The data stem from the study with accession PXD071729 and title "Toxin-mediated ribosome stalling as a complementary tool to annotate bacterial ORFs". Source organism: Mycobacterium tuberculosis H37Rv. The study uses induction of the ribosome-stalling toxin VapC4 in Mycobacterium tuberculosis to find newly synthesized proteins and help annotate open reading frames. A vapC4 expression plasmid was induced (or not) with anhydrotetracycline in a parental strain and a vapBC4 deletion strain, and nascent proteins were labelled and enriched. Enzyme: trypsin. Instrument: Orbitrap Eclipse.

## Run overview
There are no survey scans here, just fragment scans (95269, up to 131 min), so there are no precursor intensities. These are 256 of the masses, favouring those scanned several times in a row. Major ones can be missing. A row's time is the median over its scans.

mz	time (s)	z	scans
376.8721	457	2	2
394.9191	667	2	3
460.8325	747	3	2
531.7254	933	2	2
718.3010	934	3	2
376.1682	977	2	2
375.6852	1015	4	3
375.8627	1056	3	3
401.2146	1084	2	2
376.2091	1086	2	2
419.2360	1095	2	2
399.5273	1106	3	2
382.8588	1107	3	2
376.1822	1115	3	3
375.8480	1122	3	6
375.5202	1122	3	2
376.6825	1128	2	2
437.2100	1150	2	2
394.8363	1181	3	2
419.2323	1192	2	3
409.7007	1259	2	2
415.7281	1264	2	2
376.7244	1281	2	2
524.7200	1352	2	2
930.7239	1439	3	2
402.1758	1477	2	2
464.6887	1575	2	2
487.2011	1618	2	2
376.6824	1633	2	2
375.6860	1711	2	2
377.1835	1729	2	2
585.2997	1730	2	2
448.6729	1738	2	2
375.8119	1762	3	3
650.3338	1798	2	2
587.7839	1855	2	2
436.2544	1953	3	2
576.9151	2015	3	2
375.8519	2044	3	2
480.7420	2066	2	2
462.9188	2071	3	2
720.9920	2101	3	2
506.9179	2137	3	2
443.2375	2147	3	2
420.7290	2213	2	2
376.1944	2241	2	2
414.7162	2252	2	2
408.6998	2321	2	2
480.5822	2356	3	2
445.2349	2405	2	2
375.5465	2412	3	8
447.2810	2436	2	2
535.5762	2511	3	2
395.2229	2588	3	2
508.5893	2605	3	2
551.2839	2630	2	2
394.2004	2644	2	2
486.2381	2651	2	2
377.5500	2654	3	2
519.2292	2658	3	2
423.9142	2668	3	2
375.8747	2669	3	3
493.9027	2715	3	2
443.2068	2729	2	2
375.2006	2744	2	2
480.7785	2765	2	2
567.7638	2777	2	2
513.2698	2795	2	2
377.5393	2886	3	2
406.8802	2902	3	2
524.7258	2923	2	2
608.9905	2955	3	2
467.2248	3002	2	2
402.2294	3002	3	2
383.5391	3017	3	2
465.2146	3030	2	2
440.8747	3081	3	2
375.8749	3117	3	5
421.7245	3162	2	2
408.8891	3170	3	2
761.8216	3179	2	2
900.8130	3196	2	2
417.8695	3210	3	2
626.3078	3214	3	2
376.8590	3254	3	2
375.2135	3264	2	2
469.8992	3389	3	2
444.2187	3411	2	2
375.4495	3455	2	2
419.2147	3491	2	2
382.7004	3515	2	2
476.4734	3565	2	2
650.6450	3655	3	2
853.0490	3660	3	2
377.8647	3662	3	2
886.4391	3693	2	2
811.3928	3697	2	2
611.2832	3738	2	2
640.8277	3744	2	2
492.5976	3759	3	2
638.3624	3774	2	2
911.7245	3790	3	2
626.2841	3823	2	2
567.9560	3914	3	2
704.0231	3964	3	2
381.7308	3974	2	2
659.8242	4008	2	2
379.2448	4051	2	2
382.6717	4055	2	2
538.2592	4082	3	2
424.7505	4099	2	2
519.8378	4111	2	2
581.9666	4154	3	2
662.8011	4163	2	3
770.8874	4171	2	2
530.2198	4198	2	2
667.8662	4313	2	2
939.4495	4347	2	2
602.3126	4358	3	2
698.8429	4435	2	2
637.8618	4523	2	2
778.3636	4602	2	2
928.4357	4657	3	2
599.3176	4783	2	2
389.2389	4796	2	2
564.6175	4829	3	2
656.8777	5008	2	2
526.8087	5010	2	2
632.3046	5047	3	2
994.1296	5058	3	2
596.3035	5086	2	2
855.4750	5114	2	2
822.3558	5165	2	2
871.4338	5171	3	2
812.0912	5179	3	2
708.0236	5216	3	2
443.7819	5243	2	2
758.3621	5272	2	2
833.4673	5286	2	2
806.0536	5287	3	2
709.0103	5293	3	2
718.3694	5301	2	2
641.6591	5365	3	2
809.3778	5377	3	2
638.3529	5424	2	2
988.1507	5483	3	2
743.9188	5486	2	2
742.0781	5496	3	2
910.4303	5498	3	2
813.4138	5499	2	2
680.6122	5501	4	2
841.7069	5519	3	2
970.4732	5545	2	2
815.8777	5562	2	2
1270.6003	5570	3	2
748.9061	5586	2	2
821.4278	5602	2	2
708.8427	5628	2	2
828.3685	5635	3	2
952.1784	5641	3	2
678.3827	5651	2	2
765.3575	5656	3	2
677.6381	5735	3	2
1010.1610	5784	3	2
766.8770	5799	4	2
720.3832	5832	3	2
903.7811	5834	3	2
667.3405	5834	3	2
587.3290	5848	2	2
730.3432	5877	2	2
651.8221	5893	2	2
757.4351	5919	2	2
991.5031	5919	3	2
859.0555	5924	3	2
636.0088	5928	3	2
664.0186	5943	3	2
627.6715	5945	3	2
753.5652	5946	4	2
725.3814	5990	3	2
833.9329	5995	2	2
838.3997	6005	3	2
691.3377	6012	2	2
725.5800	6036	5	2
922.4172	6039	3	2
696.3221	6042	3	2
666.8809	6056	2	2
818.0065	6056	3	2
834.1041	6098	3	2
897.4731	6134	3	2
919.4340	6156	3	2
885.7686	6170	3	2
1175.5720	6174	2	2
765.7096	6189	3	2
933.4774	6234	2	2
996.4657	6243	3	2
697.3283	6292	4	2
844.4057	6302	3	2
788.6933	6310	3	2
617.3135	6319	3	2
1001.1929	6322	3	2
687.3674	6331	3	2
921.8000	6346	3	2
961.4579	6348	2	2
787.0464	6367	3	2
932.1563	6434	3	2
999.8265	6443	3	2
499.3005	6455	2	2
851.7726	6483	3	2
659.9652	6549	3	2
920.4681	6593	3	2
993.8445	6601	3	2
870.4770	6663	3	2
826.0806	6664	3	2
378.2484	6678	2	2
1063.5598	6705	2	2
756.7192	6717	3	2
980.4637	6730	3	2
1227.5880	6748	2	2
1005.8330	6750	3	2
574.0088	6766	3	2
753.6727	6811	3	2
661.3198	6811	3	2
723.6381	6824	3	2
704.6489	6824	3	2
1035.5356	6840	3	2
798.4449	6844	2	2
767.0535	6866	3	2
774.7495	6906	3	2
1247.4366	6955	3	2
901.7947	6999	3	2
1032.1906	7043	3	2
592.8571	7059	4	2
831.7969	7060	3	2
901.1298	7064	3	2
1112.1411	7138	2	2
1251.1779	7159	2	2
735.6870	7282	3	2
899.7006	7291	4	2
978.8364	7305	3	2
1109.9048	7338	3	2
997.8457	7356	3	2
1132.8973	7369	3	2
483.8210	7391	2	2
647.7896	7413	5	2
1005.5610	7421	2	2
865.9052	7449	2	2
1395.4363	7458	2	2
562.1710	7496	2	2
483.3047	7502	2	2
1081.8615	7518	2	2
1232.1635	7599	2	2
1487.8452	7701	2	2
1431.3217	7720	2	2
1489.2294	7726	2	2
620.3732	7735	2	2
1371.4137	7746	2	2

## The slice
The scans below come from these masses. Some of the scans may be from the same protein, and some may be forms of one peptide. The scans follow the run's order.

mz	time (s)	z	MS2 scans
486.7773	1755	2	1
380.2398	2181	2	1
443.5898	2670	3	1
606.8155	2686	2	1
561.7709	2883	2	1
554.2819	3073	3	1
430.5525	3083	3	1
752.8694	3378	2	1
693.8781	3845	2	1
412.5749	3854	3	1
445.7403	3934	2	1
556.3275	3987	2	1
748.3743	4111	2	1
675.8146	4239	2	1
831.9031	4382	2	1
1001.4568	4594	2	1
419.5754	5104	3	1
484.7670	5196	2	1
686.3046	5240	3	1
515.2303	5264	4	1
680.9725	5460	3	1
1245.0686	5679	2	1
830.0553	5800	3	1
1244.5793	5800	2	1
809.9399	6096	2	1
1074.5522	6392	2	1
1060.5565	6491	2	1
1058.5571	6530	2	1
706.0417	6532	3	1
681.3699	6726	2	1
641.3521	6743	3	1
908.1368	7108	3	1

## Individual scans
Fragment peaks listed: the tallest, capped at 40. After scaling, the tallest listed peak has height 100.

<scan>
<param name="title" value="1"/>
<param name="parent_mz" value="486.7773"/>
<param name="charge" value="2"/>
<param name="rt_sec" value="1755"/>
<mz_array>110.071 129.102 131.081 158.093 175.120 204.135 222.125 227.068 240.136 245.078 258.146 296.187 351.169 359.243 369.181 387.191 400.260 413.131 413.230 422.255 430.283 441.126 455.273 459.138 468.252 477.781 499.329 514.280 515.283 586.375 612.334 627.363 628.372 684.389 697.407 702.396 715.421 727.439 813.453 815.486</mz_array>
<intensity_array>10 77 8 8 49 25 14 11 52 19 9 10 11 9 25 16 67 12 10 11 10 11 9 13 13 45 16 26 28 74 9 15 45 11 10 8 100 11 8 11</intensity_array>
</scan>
Peptide: EKEVGAALR [99%]
Identified fragments: y1-NH3+ (158.09); y1+ (175.12); b2-H2O+ (240.14); b2+ (258.15); y3+ (359.24); b3-H2O+ (369.18); b3+ (387.19); y8++ (422.26); y4+ (430.28); b4-H2O+ (468.25); precursor-H2O++ (477.78); y6+ (586.38); y7-H2O+ (697.41); y7+ (715.42)
Another precursor seems to contribute: ASGQEVPVGK, 2+, precursor 486.26. Ions: y2+ (204.14); y4+ (400.26); y5+ (499.33); y6+ (628.37); y8+ (813.45)

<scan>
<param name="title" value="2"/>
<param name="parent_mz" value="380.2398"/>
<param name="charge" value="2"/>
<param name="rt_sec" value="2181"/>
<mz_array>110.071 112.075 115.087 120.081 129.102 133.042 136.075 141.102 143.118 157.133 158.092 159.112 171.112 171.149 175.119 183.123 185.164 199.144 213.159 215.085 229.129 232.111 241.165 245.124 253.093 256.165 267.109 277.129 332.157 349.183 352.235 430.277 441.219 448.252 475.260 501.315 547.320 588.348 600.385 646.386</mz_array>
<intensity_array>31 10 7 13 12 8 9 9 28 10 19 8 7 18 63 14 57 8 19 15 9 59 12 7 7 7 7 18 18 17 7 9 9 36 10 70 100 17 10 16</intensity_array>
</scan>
Peptide: IVVVSSR [99%]
Identified fragments: y1-NH3+ (158.09); VV-CO internal (171.15); y1+ (175.12); a2+ (185.16); VV internal (199.14); b2+ (213.16); y2-NH3+ (245.12); y3-NH3+ (332.16); y3+ (349.18); y4+ (448.25); y5+ (547.32); y6+ (646.39)

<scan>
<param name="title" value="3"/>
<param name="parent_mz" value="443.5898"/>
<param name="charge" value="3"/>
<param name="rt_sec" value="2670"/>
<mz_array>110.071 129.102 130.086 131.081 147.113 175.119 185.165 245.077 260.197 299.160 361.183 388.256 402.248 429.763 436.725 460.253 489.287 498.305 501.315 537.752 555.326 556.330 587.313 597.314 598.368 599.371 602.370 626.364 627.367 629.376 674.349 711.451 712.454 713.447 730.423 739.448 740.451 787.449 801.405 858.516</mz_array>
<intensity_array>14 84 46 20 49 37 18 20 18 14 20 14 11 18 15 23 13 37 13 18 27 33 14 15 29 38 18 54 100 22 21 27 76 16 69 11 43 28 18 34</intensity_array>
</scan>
Peptide: IDEIKTQVVQR [99%]
Identified fragments: y1+ (175.12); y3+ (402.25); y7++ (429.76); y4+ (501.32); y5+ (629.38); y6+ (730.42); y7+ (858.52)
Another precursor seems to contribute: RLIDGALK, 2+, precursor 443.28. Ions: y1+ (147.11); y2+ (260.20); y4+ (388.26); b4+ (498.31); b5+ (555.33); b6+ (626.36); b7+ (739.45)

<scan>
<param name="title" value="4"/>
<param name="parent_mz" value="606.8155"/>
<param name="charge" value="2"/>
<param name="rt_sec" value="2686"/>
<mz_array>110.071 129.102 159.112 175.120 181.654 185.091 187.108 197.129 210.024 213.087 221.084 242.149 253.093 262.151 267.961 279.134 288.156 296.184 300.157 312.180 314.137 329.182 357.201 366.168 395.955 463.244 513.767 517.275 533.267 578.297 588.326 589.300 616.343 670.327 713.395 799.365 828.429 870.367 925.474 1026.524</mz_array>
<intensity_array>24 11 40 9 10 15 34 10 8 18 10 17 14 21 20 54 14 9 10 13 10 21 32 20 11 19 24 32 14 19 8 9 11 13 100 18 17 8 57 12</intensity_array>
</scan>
Peptide: SVTPDPVSGTPR [99%]
Identified fragments: a2+ (159.11); y1+ (175.12); PD-CO internal (185.09); b2+ (187.11); PV internal (197.13); PD internal (213.09); b3+ (288.16); y6-NH3++ (300.16); TPD internal (314.14); y7++ (357.20); y9++ (463.24); y10++ (513.77); y5+ (517.28); y6+ (616.34); y7+ (713.40); y8+ (828.43); y9+ (925.47); y10+ (1026.52)

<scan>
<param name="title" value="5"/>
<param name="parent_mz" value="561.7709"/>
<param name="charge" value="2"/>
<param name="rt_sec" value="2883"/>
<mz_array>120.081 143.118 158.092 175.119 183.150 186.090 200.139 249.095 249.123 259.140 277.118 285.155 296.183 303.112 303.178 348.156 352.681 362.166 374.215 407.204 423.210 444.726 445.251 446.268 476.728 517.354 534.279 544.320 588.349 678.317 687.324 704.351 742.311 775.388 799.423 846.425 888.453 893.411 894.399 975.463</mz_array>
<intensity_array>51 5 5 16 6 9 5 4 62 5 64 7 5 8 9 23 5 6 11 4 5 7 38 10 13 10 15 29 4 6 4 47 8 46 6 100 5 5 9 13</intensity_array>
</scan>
Peptide: FEAAC[+57.0215]VAAGAR [99%]
Identified fragments: imm. F (120.08); y1-NH3+ (158.09); y1+ (175.12); a2+ (249.12); b2+ (277.12); AAC[+57.0215] internal (303.11); y3+ (303.18); b3+ (348.16); y7++ (352.68); y4+ (374.22); y5+ (445.25); y6+ (544.32); y7-NH3+ (687.32); y7+ (704.35); y8+ (775.39); y9+ (846.43); y10+ (975.46)

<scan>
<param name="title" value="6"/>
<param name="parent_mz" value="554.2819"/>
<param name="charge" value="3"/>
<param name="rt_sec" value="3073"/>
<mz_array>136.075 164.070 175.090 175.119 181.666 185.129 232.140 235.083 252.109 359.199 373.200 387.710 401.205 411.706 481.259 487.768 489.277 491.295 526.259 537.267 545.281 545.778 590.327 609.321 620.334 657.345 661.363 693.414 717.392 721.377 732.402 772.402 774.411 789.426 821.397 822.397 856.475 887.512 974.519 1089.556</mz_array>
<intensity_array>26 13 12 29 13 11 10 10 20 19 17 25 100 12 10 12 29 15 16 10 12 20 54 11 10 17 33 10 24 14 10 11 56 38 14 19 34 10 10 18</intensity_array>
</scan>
Peptide: MAQQIDSLGPETSKR [99%]
Identified fragments: a2+ (175.09); y1+ (175.12); y6++ (359.20); y7++ (387.71); y9++ (487.77); y4+ (491.30); y10++ (545.28); y5+ (620.33); y12-NH3++ (657.35); y6+ (717.39); y7+ (774.41); y9+ (974.52); y10+ (1089.56)
Another precursor seems to contribute: IGHTISYTGAATSVQR, 3+, precursor 554.63. Ions: y4+ (489.28); y5+ (590.33); y6+ (661.36); y7+ (732.40); b7+ (772.40); y8+ (789.43)

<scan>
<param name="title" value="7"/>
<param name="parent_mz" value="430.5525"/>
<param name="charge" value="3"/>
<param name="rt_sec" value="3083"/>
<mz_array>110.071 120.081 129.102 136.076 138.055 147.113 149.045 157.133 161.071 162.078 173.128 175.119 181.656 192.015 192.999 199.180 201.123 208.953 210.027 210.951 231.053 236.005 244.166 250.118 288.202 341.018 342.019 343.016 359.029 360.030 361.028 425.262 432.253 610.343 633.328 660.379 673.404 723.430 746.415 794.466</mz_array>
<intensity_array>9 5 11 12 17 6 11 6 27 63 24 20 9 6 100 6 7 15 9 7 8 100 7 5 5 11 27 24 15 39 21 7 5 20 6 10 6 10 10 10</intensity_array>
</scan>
Peptide: AM[+15.9949]NYAINAHLR [90%]
Identified fragments: imm. H (110.07); imm. Y (136.08); y1+ (175.12); y2+ (288.20); y3+ (425.26); y5+ (610.34); y6+ (723.43); y7+ (794.47)

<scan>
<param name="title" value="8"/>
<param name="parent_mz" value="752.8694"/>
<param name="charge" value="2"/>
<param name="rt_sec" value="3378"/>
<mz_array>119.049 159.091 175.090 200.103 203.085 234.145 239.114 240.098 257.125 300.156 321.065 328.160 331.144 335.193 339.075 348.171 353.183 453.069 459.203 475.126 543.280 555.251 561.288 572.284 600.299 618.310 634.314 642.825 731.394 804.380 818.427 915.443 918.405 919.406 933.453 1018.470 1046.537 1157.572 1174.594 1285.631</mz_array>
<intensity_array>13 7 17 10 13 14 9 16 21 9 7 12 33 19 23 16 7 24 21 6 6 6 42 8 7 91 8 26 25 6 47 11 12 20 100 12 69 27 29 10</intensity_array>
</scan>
Against scan 6, this peptide measures about 156.10 Da lighter. Moved by the same mass: that scan's y4+ to 335.19 (y3+ here), y6+ to 561.29 (y5+ here), y7+ to 618.31 (y6+ here), y9+ to 818.43 (y8+ here), y10+ to 933.45 (y9+ here).
Peptide: MAQQIDSLGPETSK [99%]
Identified fragments: a2+ (175.09); AQ internal (200.10); b2+ (203.09); y2+ (234.15); QQ internal (257.13); AQQ internal (328.16); b3+ (331.14); y3+ (335.19); b4+ (459.20); y5-H2O+ (543.28); y5+ (561.29); b5+ (572.28); y6-H2O+ (600.30); y6+ (618.31); y12-H2O++ (642.83); y7+ (731.39); y8+ (818.43); y9-H2O+ (915.44); y9+ (933.45); y10+ (1046.54); y11-NH3+ (1157.57); y11+ (1174.59); y12-NH3+ (1285.63)

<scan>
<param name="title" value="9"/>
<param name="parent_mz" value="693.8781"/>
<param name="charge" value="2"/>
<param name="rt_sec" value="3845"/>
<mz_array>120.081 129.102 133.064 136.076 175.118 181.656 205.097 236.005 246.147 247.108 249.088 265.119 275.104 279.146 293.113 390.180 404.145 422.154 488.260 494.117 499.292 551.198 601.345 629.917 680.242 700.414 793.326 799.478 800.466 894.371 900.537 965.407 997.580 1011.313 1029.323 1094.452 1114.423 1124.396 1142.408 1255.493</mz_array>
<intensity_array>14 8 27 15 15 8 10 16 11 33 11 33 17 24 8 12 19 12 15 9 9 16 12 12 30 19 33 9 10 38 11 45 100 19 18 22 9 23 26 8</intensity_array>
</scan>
Peptide: FGGQPTVVLGQQR [99%]
Identified fragments: imm. F (120.08); y1+ (175.12); b2+ (205.10); b4+ (390.18); y4+ (488.26); y9++ (499.29); y5+ (601.35); y6+ (700.41); y7+ (799.48); y8+ (900.54); y9+ (997.58)

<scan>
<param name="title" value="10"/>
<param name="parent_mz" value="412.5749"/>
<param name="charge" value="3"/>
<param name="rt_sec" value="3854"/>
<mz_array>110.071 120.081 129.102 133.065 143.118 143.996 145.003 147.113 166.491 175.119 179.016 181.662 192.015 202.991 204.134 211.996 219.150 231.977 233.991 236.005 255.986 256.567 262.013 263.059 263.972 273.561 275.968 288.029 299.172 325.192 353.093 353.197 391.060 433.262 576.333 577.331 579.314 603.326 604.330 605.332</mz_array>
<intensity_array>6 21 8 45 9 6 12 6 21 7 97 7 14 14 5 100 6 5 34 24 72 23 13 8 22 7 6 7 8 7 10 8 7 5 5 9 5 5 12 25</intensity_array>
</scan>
Peptide: AVAELHQLGLGK [45%] / anything else [55%]
Identified fragments: imm. H (110.07); y1-H2O+ (129.10); a2+ (143.12); y1+ (147.11); y2+ (204.13); y8++ (433.26); b6-H2O+ (603.33)

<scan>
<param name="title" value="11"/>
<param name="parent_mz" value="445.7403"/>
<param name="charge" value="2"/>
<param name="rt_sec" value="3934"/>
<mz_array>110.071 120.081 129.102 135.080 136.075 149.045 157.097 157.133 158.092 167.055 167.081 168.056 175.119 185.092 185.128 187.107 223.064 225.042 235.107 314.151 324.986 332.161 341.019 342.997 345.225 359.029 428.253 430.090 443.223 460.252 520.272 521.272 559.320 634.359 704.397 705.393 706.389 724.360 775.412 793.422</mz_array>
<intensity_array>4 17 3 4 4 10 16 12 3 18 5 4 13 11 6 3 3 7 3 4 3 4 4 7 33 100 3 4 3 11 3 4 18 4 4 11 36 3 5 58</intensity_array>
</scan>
Peptide: PSFVDGLR [99%]
Identified fragments: imm. F (120.08); a2+ (157.10); y1-NH3+ (158.09); b2-H2O+ (167.08); y1+ (175.12); b2+ (185.09); SF internal (235.11); b3-H2O+ (314.15); b3+ (332.16); y3+ (345.23); y4-NH3+ (443.22); y4+ (460.25); y5+ (559.32); y6+ (706.39); y7-H2O+ (775.41); y7+ (793.42)

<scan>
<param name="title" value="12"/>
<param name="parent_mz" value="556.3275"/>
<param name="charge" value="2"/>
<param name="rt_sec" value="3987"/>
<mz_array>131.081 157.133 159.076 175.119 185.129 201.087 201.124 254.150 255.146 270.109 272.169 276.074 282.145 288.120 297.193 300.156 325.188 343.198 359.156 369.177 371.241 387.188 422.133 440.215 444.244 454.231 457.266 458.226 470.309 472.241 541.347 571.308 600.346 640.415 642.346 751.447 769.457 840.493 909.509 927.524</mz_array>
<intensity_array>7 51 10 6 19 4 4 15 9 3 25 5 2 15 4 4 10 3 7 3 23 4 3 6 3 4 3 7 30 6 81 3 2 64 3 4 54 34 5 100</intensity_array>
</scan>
Peptide: ALSAEVAVVPR [99%]
Identified fragments: SA-CO internal (131.08); a2+ (157.13); SA internal (159.08); y1+ (175.12); b2+ (185.13); AE internal (201.09); LS internal (201.12); b3-H2O+ (254.15); y2-NH3+ (255.15); SAE-H2O internal (270.11); y2+ (272.17); AEV-H2O internal (282.15); SAE internal (288.12); AEV internal (300.16); b4-H2O+ (325.19); b4+ (343.20); y3+ (371.24); SAEV internal (387.19); a5+ (444.24); b5-H2O+ (454.23); y4+ (470.31); b5+ (472.24); y5+ (541.35); b6+ (571.31); y6+ (640.42); b7+ (642.35); y7-H2O+ (751.45); y7+ (769.46); y9-H2O+ (909.51); y9+ (927.52)

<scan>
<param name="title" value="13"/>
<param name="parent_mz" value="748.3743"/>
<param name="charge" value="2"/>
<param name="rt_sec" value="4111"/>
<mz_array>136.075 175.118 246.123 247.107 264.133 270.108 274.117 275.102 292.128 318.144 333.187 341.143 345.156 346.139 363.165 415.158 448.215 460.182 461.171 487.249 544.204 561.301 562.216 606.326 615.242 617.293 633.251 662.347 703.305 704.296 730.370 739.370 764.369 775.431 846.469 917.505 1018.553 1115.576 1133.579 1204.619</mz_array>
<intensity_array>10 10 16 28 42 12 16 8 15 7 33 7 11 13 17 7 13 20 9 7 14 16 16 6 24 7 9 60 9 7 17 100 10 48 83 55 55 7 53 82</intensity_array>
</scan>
Peptide: QYADTAALTLDSAR [99%]
Identified fragments: imm. Y (136.08); y1+ (175.12); a2+ (264.13); b2-H2O+ (274.12); b2-NH3+ (275.10); b2+ (292.13); y3+ (333.19); b3-H2O+ (345.16); b3-NH3+ (346.14); b3+ (363.17); y4+ (448.22); b4-H2O+ (460.18); b4-NH3+ (461.17); y5+ (561.30); b5-NH3+ (562.22); b6-NH3+ (633.25); y6+ (662.35); b7-H2O+ (703.31); b7-NH3+ (704.30); precursor-H2O++ (739.37); y7+ (775.43); y8+ (846.47); y9+ (917.51); y10+ (1018.55); y11-H2O+ (1115.58); y11+ (1133.58); y12+ (1204.62)

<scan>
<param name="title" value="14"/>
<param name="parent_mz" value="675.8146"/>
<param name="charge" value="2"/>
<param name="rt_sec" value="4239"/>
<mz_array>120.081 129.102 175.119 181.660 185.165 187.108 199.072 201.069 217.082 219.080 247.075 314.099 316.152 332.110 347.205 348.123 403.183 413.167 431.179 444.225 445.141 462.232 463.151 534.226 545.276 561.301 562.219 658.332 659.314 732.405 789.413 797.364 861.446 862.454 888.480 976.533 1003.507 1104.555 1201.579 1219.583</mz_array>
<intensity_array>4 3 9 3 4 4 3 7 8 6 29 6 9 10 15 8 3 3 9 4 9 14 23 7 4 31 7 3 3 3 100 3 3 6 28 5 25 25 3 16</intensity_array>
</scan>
Peptide: MDTDVLDVDTAR [99%]
Identified fragments: y1+ (175.12); DT-H2O internal (199.07); DT internal (217.08); a2+ (219.08); b2+ (247.08); DTD-H2O internal (314.10); TDV internal (316.15); DTD internal (332.11); y3+ (347.21); b3+ (348.12); DTDV internal (431.18); y4-H2O+ (444.23); b4-H2O+ (445.14); y4+ (462.23); b4+ (463.15); a5+ (534.23); y5+ (561.30); b5+ (562.22); y7+ (789.41); y8+ (888.48); y9+ (1003.51); y10+ (1104.56); y11-H2O+ (1201.58); y11+ (1219.58)

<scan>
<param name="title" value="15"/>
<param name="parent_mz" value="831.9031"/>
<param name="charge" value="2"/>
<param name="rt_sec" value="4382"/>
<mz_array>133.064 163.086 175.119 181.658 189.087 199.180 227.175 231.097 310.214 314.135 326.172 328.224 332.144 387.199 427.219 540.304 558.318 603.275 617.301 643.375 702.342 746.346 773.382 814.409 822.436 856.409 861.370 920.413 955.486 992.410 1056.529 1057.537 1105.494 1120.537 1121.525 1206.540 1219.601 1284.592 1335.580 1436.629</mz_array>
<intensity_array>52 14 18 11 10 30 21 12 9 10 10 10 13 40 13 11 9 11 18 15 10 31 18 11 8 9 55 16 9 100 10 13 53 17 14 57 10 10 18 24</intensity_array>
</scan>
Peptide: LLTETLMDEQQGER [99%]
Identified fragments: y1+ (175.12); a2+ (199.18); b2+ (227.18); TE internal (231.10); b3-H2O+ (310.21); TET-H2O internal (314.14); b3+ (328.22); TET internal (332.14); b5-H2O+ (540.30); b5+ (558.32); y5+ (617.30); y6+ (746.35); y7+ (861.37); y8+ (992.41); y9+ (1105.49); y10+ (1206.54); y11+ (1335.58); y12+ (1436.63)

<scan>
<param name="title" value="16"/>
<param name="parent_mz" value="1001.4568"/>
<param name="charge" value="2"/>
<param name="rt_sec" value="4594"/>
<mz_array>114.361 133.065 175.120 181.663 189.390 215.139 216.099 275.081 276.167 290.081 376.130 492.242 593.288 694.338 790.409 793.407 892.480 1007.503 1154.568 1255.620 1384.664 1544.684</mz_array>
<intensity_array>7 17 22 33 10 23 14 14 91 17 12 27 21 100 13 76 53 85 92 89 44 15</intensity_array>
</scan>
Peptide: ELTNC[+57.0215]ETFDVVTTTDTR [99%]
Identified fragments: y1+ (175.12); a2+ (215.14); TN internal (216.10); NC[+57.0215] internal (275.08); y2+ (276.17); C[+57.0215]E internal (290.08); TNC[+57.0215] internal (376.13); y4+ (492.24); y5+ (593.29); y6+ (694.34); y7+ (793.41); y8+ (892.48); y9+ (1007.50); y10+ (1154.57); y11+ (1255.62); y12+ (1384.66); y13+ (1544.68)

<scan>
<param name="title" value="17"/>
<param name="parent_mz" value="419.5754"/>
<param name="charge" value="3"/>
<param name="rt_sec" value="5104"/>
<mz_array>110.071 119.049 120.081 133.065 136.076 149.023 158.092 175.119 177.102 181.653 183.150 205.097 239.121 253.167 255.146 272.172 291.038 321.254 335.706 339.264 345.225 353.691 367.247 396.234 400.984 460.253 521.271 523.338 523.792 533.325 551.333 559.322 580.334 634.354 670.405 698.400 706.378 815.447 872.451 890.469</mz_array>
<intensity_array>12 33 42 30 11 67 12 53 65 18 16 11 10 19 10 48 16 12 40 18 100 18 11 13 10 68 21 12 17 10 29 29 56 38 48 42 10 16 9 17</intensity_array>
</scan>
Against scan 11, this peptide measures about 366.24 Da heavier. The peaks in common include scan 11's y1+, y3+, y4+ and y5+. Shifted by that mass: scan 11's b2+ to 551.33 (b5+ here), b3+ to 698.40 (b6+ here).
Peptide: PLRPSFVDGLR [99%]
Identified fragments: imm. F (120.08); y1-NH3+ (158.09); y1+ (175.12); a2+ (183.15); y3+ (345.23); b3+ (367.25); y4+ (460.25); a5+ (523.34); y9++ (523.79); b5-H2O+ (533.33); b5+ (551.33); y5+ (559.32); y10++ (580.33); a6+ (670.41); b6+ (698.40); y8+ (890.47)

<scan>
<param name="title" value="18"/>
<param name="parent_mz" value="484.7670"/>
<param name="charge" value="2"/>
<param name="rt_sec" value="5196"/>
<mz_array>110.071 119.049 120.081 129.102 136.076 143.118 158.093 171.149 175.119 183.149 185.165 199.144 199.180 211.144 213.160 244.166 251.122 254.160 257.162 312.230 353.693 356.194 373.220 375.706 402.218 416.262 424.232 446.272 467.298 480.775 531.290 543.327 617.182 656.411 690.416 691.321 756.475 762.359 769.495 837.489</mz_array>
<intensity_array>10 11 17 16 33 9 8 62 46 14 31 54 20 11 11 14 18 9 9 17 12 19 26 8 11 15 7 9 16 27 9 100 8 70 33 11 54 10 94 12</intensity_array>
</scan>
Peptide: MFSITTLR [90%]
Identified fragments: imm. F (120.08); y1-NH3+ (158.09); y1+ (175.12); a2+ (251.12); y6+ (690.42); y7+ (837.49)
Another precursor seems to contribute: VVLLGIPTR, 2+, precursor 484.32. Ions: b2+ (199.14); b3+ (312.23); y3+ (373.22); y5+ (543.33); y6+ (656.41); y7+ (769.50)

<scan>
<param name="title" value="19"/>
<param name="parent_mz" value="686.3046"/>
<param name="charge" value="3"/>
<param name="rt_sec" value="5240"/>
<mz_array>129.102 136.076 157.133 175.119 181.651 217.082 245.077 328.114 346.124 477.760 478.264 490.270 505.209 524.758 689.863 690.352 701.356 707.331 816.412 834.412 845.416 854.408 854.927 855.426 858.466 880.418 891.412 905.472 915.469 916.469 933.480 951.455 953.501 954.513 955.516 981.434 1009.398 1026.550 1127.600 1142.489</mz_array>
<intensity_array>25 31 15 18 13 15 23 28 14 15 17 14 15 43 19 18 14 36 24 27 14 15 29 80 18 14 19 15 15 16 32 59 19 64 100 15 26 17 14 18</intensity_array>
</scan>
Peptide: YM[+15.9949]HHYNFPPFSTGETGR [90%]
Identified fragments: imm. Y (136.08); y1+ (175.12); b7++ (505.21); y10++ (524.76); y7+ (707.33); y8+ (854.41); y9+ (951.46); b7+ (1009.40)

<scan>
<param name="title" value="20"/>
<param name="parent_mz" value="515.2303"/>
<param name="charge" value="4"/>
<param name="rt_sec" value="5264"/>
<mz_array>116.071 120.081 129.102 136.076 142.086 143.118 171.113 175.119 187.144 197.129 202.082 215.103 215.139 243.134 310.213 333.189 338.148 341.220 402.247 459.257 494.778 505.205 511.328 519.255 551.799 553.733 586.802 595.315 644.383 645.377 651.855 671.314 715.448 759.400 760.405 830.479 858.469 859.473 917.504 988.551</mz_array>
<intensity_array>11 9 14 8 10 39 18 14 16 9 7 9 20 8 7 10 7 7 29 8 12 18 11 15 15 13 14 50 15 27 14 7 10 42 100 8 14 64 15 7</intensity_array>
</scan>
Peptide: YM[+15.9949]HHYNFPPFSTGETGR via the M+1 peak [75%] / anything else [25%]
Identified fragments: imm. F (120.08); imm. Y (136.08); y1+ (175.12); y3+ (333.19); b7++ (505.21); y5+ (519.26); b8++ (553.73)

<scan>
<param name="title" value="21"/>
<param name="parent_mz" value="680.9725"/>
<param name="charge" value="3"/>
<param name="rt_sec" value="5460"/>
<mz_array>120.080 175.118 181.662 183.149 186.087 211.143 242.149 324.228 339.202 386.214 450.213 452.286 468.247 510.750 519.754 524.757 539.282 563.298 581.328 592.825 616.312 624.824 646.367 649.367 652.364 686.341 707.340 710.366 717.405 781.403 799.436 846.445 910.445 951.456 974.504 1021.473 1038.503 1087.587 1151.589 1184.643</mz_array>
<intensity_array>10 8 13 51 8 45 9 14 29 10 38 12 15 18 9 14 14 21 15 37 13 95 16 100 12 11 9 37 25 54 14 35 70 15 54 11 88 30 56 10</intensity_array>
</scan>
Relative to scan 19, this peptide measures about 16.00 Da lighter. Shared peaks include scan 19's y1+, y7+, y9+ and y10++.
Peptide: YMHHYNFPPFSTGETGR [90%]
Identified fragments: imm. F (120.08); y1+ (175.12); y10++ (524.76); y7+ (707.34); y9+ (951.46)

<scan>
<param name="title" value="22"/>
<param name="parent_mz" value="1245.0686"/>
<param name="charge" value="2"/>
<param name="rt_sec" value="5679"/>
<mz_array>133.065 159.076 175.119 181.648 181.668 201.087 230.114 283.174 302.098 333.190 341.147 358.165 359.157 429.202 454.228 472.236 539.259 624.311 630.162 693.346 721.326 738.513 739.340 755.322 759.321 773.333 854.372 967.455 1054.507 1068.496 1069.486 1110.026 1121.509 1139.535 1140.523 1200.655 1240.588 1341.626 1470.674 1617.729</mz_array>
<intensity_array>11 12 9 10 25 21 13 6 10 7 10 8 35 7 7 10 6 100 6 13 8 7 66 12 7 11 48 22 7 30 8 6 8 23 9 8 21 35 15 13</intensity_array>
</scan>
Peptide: SAAEIDEGVFETTATIDN[+0.9840]GSFGTR [99%]
Identified fragments: b2+ (159.08); y1+ (175.12); AE internal (201.09); b3+ (230.11); DEG internal (302.10); y3+ (333.19); b4-H2O+ (341.15); b4+ (359.16); AEID internal (429.20); b5-H2O+ (454.23); b5+ (472.24); y6+ (624.31); y7-H2O+ (721.33); y7+ (739.34); b8-H2O+ (755.32); b8+ (773.33); y8+ (854.37); y9+ (967.46); y10+ (1068.50); y11+ (1139.54); y12+ (1240.59); y13+ (1341.63); y14+ (1470.67); y15+ (1617.73)

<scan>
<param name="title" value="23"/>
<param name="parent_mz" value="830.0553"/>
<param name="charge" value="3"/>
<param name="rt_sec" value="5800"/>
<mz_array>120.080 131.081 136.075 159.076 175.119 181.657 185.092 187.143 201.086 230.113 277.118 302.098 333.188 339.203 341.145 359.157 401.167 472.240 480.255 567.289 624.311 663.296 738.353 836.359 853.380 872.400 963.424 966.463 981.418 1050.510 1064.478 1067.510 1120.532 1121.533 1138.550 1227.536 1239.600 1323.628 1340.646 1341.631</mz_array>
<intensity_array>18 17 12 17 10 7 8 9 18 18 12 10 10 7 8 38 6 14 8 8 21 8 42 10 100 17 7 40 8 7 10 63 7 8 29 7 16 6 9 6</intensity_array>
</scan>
Against scan 22, this peptide measures about 0.98 Da lighter. Recurring here: that scan's b2+, b3+, b4+, b5+, y1+, y3+ and y6+. Moved by the same mass: scan 22's y7+ to 738.35, y8+ to 853.38, y9+ to 966.46, y10+ to 1067.51, y11+ to 1138.55.
Peptide: SAAEIDEGVFETTATIDNGSFGTR [99%]
Identified fragments: imm. F (120.08); a2+ (131.08); b2+ (159.08); y1+ (175.12); AE internal (201.09); b3+ (230.11); FE internal (277.12); DEG internal (302.10); y3+ (333.19); b4-H2O+ (341.15); b4+ (359.16); DEGV internal (401.17); b5+ (472.24); y4+ (480.26); y5+ (567.29); y6+ (624.31); y7+ (738.35); y8-NH3+ (836.36); y8+ (853.38); b9+ (872.40); y9+ (966.46); y10+ (1067.51); y11-H2O+ (1120.53); y11-H2O+ 13C (1121.53); y11+ (1138.55); y12+ (1239.60); y13-NH3+ (1323.63); y13+ (1340.65)

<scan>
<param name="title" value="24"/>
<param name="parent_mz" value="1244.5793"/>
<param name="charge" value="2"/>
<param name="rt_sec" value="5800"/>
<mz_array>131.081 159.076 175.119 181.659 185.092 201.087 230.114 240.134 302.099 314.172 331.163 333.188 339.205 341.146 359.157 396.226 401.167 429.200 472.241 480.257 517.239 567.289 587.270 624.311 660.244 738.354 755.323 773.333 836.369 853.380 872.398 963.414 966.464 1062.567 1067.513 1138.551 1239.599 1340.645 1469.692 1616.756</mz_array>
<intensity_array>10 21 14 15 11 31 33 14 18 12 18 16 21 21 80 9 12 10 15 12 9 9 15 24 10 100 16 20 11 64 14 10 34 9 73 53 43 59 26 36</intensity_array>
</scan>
Same neutral mass as scan 23, at another charge and at about the same time. Recurring here: scan 23's y6+, y7+, y8+, y9+, y10+, y11+, y12+ and y13+.
Peptide: SAAEIDEGVFETTATIDNGSFGTR [99%]
Identified fragments: a2+ (131.08); b2+ (159.08); y1+ (175.12); AE internal (201.09); b3+ (230.11); DEG internal (302.10); AEI internal (314.17); a4+ (331.16); y3+ (333.19); b4-H2O+ (341.15); b4+ (359.16); DEGV internal (401.17); AEID internal (429.20); b5+ (472.24); y4+ (480.26); y5+ (567.29); b6+ (587.27); y6+ (624.31); y7+ (738.35); b8-H2O+ (755.32); b8+ (773.33); y8+ (853.38); b9+ (872.40); y9+ (966.46); y10+ (1067.51); y11+ (1138.55); y12+ (1239.60); y13+ (1340.65); y14+ (1469.69); y15+ (1616.76)

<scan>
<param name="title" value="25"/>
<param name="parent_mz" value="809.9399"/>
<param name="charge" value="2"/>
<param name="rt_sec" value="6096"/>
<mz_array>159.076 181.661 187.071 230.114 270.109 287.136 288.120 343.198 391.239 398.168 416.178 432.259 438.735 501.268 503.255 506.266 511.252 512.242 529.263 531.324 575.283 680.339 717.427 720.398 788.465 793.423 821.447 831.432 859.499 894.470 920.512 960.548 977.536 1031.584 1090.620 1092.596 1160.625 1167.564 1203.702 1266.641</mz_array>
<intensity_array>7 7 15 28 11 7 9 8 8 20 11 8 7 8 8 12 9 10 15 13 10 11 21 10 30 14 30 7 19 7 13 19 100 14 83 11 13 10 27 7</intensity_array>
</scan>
Peptide: GETQILGVTTLDMIK [99%]
Identified fragments: a2+ (159.08); b2+ (187.07); TQ internal (230.11); b3-H2O+ (270.11); b3+ (288.12); TQI internal (343.20); y3+ (391.24); b4-H2O+ (398.17); b4+ (416.18); a5+ (501.27); y4+ (506.27); b5-H2O+ (511.25); b5-NH3+ (512.24); b5+ (529.26); y6+ (720.40); y7+ (821.45); y8+ (920.51); y9+ (977.54); y10+ (1090.62); y11+ (1203.70)

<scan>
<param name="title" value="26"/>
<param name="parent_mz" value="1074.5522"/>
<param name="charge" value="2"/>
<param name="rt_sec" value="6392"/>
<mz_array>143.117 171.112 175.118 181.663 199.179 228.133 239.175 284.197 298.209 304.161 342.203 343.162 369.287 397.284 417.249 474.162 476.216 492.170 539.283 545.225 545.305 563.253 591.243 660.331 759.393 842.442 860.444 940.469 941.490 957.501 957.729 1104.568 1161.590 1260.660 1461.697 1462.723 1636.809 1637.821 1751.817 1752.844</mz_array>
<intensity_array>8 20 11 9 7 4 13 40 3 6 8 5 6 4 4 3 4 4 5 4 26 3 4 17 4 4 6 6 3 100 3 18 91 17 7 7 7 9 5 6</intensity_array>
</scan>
Peptide: VALIDGTW[+31.9898]VGFPTVDQIER [90%]
Identified fragments: a2+ (143.12); b2+ (171.11); y1+ (175.12); b3+ (284.20); y2+ (304.16); LID internal (342.20); VDQ internal (343.16); a4+ (369.29); b4+ (397.28); y3+ (417.25); GTW[+31.9898]V internal (476.22); DGTW[+31.9898] internal (492.17); y4+ (545.31); y5+ (660.33); y6+ (759.39); y7-H2O+ (842.44); y7+ (860.44); y8-NH3+ (940.47); y8+ (957.50); y9+ (1104.57); y10+ (1161.59); y11+ (1260.66); y12-NH3+ (1461.70); y14+ (1636.81); y14+ 13C (1637.82); y15+ (1751.82)

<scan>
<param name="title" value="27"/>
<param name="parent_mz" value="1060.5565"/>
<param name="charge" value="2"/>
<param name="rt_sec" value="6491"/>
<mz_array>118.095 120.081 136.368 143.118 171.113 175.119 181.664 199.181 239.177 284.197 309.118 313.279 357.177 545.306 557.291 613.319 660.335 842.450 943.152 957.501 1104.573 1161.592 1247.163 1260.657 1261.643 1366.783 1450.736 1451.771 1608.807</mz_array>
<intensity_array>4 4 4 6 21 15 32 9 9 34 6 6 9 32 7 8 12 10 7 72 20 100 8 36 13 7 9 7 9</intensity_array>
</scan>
Against scan 26, this peptide measures about 27.99 Da lighter. The peaks in common include scan 26's b2+, b3+, y1+, y4+, y5+, y8+, y9+ and y10+. Moved by the same mass: scan 26's y14+ to 1608.81.
Peptide: VALIDGTW[+3.9949]VGFPTVDQIER [90%]
Identified fragments: imm. F (120.08); a2+ (143.12); b2+ (171.11); y1+ (175.12); b3+ (284.20); DQI internal (357.18); y4+ (545.31); y5+ (660.34); b8-H2O+ (842.45); y8+ (957.50); y9+ (1104.57); y10+ (1161.59); b12+ (1260.66); y12+ (1450.74); y14+ (1608.81)

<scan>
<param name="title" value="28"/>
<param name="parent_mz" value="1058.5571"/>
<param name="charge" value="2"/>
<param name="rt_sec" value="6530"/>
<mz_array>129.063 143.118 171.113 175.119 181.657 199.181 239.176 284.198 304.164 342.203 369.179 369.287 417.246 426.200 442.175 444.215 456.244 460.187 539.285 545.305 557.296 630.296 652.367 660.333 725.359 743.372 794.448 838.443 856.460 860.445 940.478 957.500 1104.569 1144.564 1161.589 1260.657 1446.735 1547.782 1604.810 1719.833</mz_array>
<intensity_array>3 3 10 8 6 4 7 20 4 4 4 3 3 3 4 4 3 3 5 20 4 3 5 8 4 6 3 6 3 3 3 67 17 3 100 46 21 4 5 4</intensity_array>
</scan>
Against scan 27, the neutral mass is about 4.00 Da lighter. The peaks in common include scan 27's b2+, b3+, y1+, y4+, y5+, y8+, y9+ and y10+. Moved by the same mass: scan 27's y12+ to 1446.74, y14+ to 1604.81.
Peptide: VALIDGTWVGFPTVDQIER [99%]
Identified fragments: a2+ (143.12); b2+ (171.11); y1+ (175.12); b3+ (284.20); y2+ (304.16); LID internal (342.20); y3+ (417.25); VDQI internal (456.24); y4+ (545.31); b7-H2O+ (652.37); y5+ (660.33); b8-H2O+ (838.44); b8+ (856.46); y7+ (860.45); y8-NH3+ (940.48); y8+ (957.50); y9+ (1104.57); y10-NH3+ (1144.56); y10+ (1161.59); y11+ (1260.66); y12+ (1446.74); y13+ (1547.78); y14+ (1604.81); y15+ (1719.83)

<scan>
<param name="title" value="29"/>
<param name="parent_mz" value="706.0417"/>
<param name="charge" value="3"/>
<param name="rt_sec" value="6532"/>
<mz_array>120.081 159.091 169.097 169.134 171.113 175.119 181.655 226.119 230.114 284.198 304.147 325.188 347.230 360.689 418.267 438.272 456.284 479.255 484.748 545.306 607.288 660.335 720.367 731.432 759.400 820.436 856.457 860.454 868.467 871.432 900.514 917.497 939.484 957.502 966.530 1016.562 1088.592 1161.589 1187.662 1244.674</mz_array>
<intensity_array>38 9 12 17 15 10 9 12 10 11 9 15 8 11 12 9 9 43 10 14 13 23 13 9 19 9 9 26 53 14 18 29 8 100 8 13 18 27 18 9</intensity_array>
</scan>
Same neutral mass as scan 28, at another charge and at about the same time. Recurring here: scan 28's b3+, b8+, y1+, y4+, y5+, y7+, y8+ and y10+.
Peptide: VALIDGTWVGFPTVDQIER [99%]
Identified fragments: imm. F (120.08); imm. W (159.09); b2+ (171.11); y1+ (175.12); b3+ (284.20); y8++ (479.26); y4+ (545.31); y5+ (660.34); y6+ (759.40); b8+ (856.46); y7+ (860.45); y8-H2O+ (939.48); y8+ (957.50); y10+ (1161.59)

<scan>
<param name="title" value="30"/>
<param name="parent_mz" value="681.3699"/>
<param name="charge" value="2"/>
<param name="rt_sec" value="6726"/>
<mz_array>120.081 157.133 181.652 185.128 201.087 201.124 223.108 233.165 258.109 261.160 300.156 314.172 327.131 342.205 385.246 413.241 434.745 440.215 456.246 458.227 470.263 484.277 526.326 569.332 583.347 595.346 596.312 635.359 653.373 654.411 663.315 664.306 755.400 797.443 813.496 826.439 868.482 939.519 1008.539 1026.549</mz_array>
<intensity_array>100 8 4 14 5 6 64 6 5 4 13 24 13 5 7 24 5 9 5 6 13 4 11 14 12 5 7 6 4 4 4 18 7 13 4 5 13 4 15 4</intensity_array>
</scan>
Peptide: IAEVLGVDAASLFG [99%]
Identified fragments: imm. F (120.08); a2+ (157.13); b2+ (185.13); AE internal (201.09); SL internal (201.12); y2+ (223.11); LF-CO internal (233.17); DAA internal (258.11); LF internal (261.16); AEV internal (300.16); b3+ (314.17); EVL internal (342.21); a4+ (385.25); b4+ (413.24); b5+ (526.33); b6+ (583.35); b8+ (797.44); b9+ (868.48); b10+ (939.52); b11-H2O+ (1008.54); b11+ (1026.55)

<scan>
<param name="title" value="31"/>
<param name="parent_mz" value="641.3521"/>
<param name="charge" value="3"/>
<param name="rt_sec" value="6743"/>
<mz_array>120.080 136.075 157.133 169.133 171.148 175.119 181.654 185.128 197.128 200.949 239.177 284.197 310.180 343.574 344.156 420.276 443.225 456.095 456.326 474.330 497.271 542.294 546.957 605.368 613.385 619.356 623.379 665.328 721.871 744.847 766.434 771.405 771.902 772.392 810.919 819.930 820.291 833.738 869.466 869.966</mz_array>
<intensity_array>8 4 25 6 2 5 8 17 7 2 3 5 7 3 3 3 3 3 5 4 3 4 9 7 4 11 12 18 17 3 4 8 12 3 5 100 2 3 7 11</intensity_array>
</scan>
Peptide: ALVPVLPSVEEFPYAIR, carrying a sodium ion in place of a proton (+21.982 Da) at an undetermined site [90%]
Identified fragments: imm. F (120.08); imm. Y (136.08); a2+ (157.13); VP-CO internal (169.13); y1+ (175.12); b2+ (185.13); VP internal (197.13); b3+ (284.20); y5++ (310.18); y14+++ (546.96); y5+ (619.36); y11++ (665.33); y12++ (721.87); y6+ (766.43); y13++ (771.41); y13++ 13C (771.90); y14-H2O++ (810.92); y14++ (819.93); y15++ (869.47); y15++ 13C (869.97)

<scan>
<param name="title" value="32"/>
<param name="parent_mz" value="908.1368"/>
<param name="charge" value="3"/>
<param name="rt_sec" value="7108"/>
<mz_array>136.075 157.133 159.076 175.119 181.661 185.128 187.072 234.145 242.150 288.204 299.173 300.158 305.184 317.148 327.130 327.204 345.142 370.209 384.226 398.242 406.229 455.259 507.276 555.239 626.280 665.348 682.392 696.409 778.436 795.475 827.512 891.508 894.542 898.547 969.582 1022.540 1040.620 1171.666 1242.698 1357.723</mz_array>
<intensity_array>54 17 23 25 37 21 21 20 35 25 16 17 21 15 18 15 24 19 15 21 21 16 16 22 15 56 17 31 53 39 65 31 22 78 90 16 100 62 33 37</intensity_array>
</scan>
Peptide: LALQAAGAVVAYLDDDNMLLSATTASK [90%]
Identified fragments: imm. Y (136.08); a2+ (157.13); b2+ (185.13); y2+ (234.15); AGAV internal (299.17); y3+ (305.18); GAVV internal (327.20); ALQA internal (384.23); y4+ (406.23); y5+ (507.28); y7+ (665.35); b8+ (696.41); y8+ (778.44); b9+ (795.48); y9+ (891.51); b10+ (894.54); y10+ (1022.54)

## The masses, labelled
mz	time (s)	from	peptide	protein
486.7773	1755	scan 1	EKEVGAALR	pnp
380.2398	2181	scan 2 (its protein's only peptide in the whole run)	IVVVSSR	mog (rests on one peptide)
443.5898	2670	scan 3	IDEIKTQVVQR	pnp
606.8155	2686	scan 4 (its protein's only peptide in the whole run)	SVTPDPVSGTPR	Uncharacterized protein (O07036) (rests on one peptide)
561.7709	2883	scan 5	FEAAC[+57.0215]VAAGAR	papA2
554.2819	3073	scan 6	MAQQIDSLGPETSKR	pnp
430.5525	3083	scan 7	AM[+15.9949]NYAINAHLR	papA2
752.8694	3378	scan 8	MAQQIDSLGPETSK	pnp
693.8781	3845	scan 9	FGGQPTVVLGQQR	accD3
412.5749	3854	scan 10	AVAELHQLGLGK (only a guess)	menJ, if the peptide is right
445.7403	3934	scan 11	PSFVDGLR	pnp
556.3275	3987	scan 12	ALSAEVAVVPR	pnp
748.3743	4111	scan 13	QYADTAALTLDSAR	papA2
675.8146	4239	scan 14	MDTDVLDVDTAR	Rv2556c
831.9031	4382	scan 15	LLTETLMDEQQGER	papA2
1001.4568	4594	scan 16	ELTNC[+57.0215]ETFDVVTTTDTR	papA2
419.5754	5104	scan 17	PLRPSFVDGLR	pnp
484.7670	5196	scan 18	MFSITTLR	papA2
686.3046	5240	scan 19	YM[+15.9949]HHYNFPPFSTGETGR	pnp
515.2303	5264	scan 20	YM[+15.9949]HHYNFPPFSTGETGR via the M+1 peak (uncertain)	pnp, if the peptide is right
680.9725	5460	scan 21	YMHHYNFPPFSTGETGR	pnp
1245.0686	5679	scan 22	SAAEIDEGVFETTATIDN[+0.9840]GSFGTR	pnp
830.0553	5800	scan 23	SAAEIDEGVFETTATIDNGSFGTR	pnp
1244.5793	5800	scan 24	SAAEIDEGVFETTATIDNGSFGTR	pnp
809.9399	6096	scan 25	GETQILGVTTLDMIK	pnp
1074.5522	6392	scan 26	VALIDGTW[+31.9898]VGFPTVDQIER	pnp
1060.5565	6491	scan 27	VALIDGTW[+3.9949]VGFPTVDQIER	pnp
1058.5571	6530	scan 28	VALIDGTWVGFPTVDQIER	pnp
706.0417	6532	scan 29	VALIDGTWVGFPTVDQIER	pnp
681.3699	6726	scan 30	IAEVLGVDAASLFG	Rv1301
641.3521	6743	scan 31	ALVPVLPSVEEFPYAIR with a sodium ion in place of a proton (+21.982 Da); the site is not settled	pnp
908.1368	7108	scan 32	LALQAAGAVVAYLDDDNMLLSATTASK	pnp

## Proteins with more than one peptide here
- Scans 1, 3, 6, 8, 11, 12, 17, 19, 21, 22, 23, 24, 25, 26, 27, 28, 29, 31 and 32: 13 peptides of Polyribonucleotide nucleotidyltransferase (pnp, P9WI57). These scans cover residues 2-25, 34-60, 110-120, 166-184, 302-312, 321-329, 357-367, 377-423 and 441-457 of its 752 residues. Scan 20 may belong here too.
- Scans 5, 7, 13, 15, 16 and 18: 6 peptides of Trehalose-2-sulfate acyltransferase PapA2 (papA2, P9WIK7). These scans cover residues 1-8, 79-89, 210-223, 256-280 and 295-311 of its 468 residues.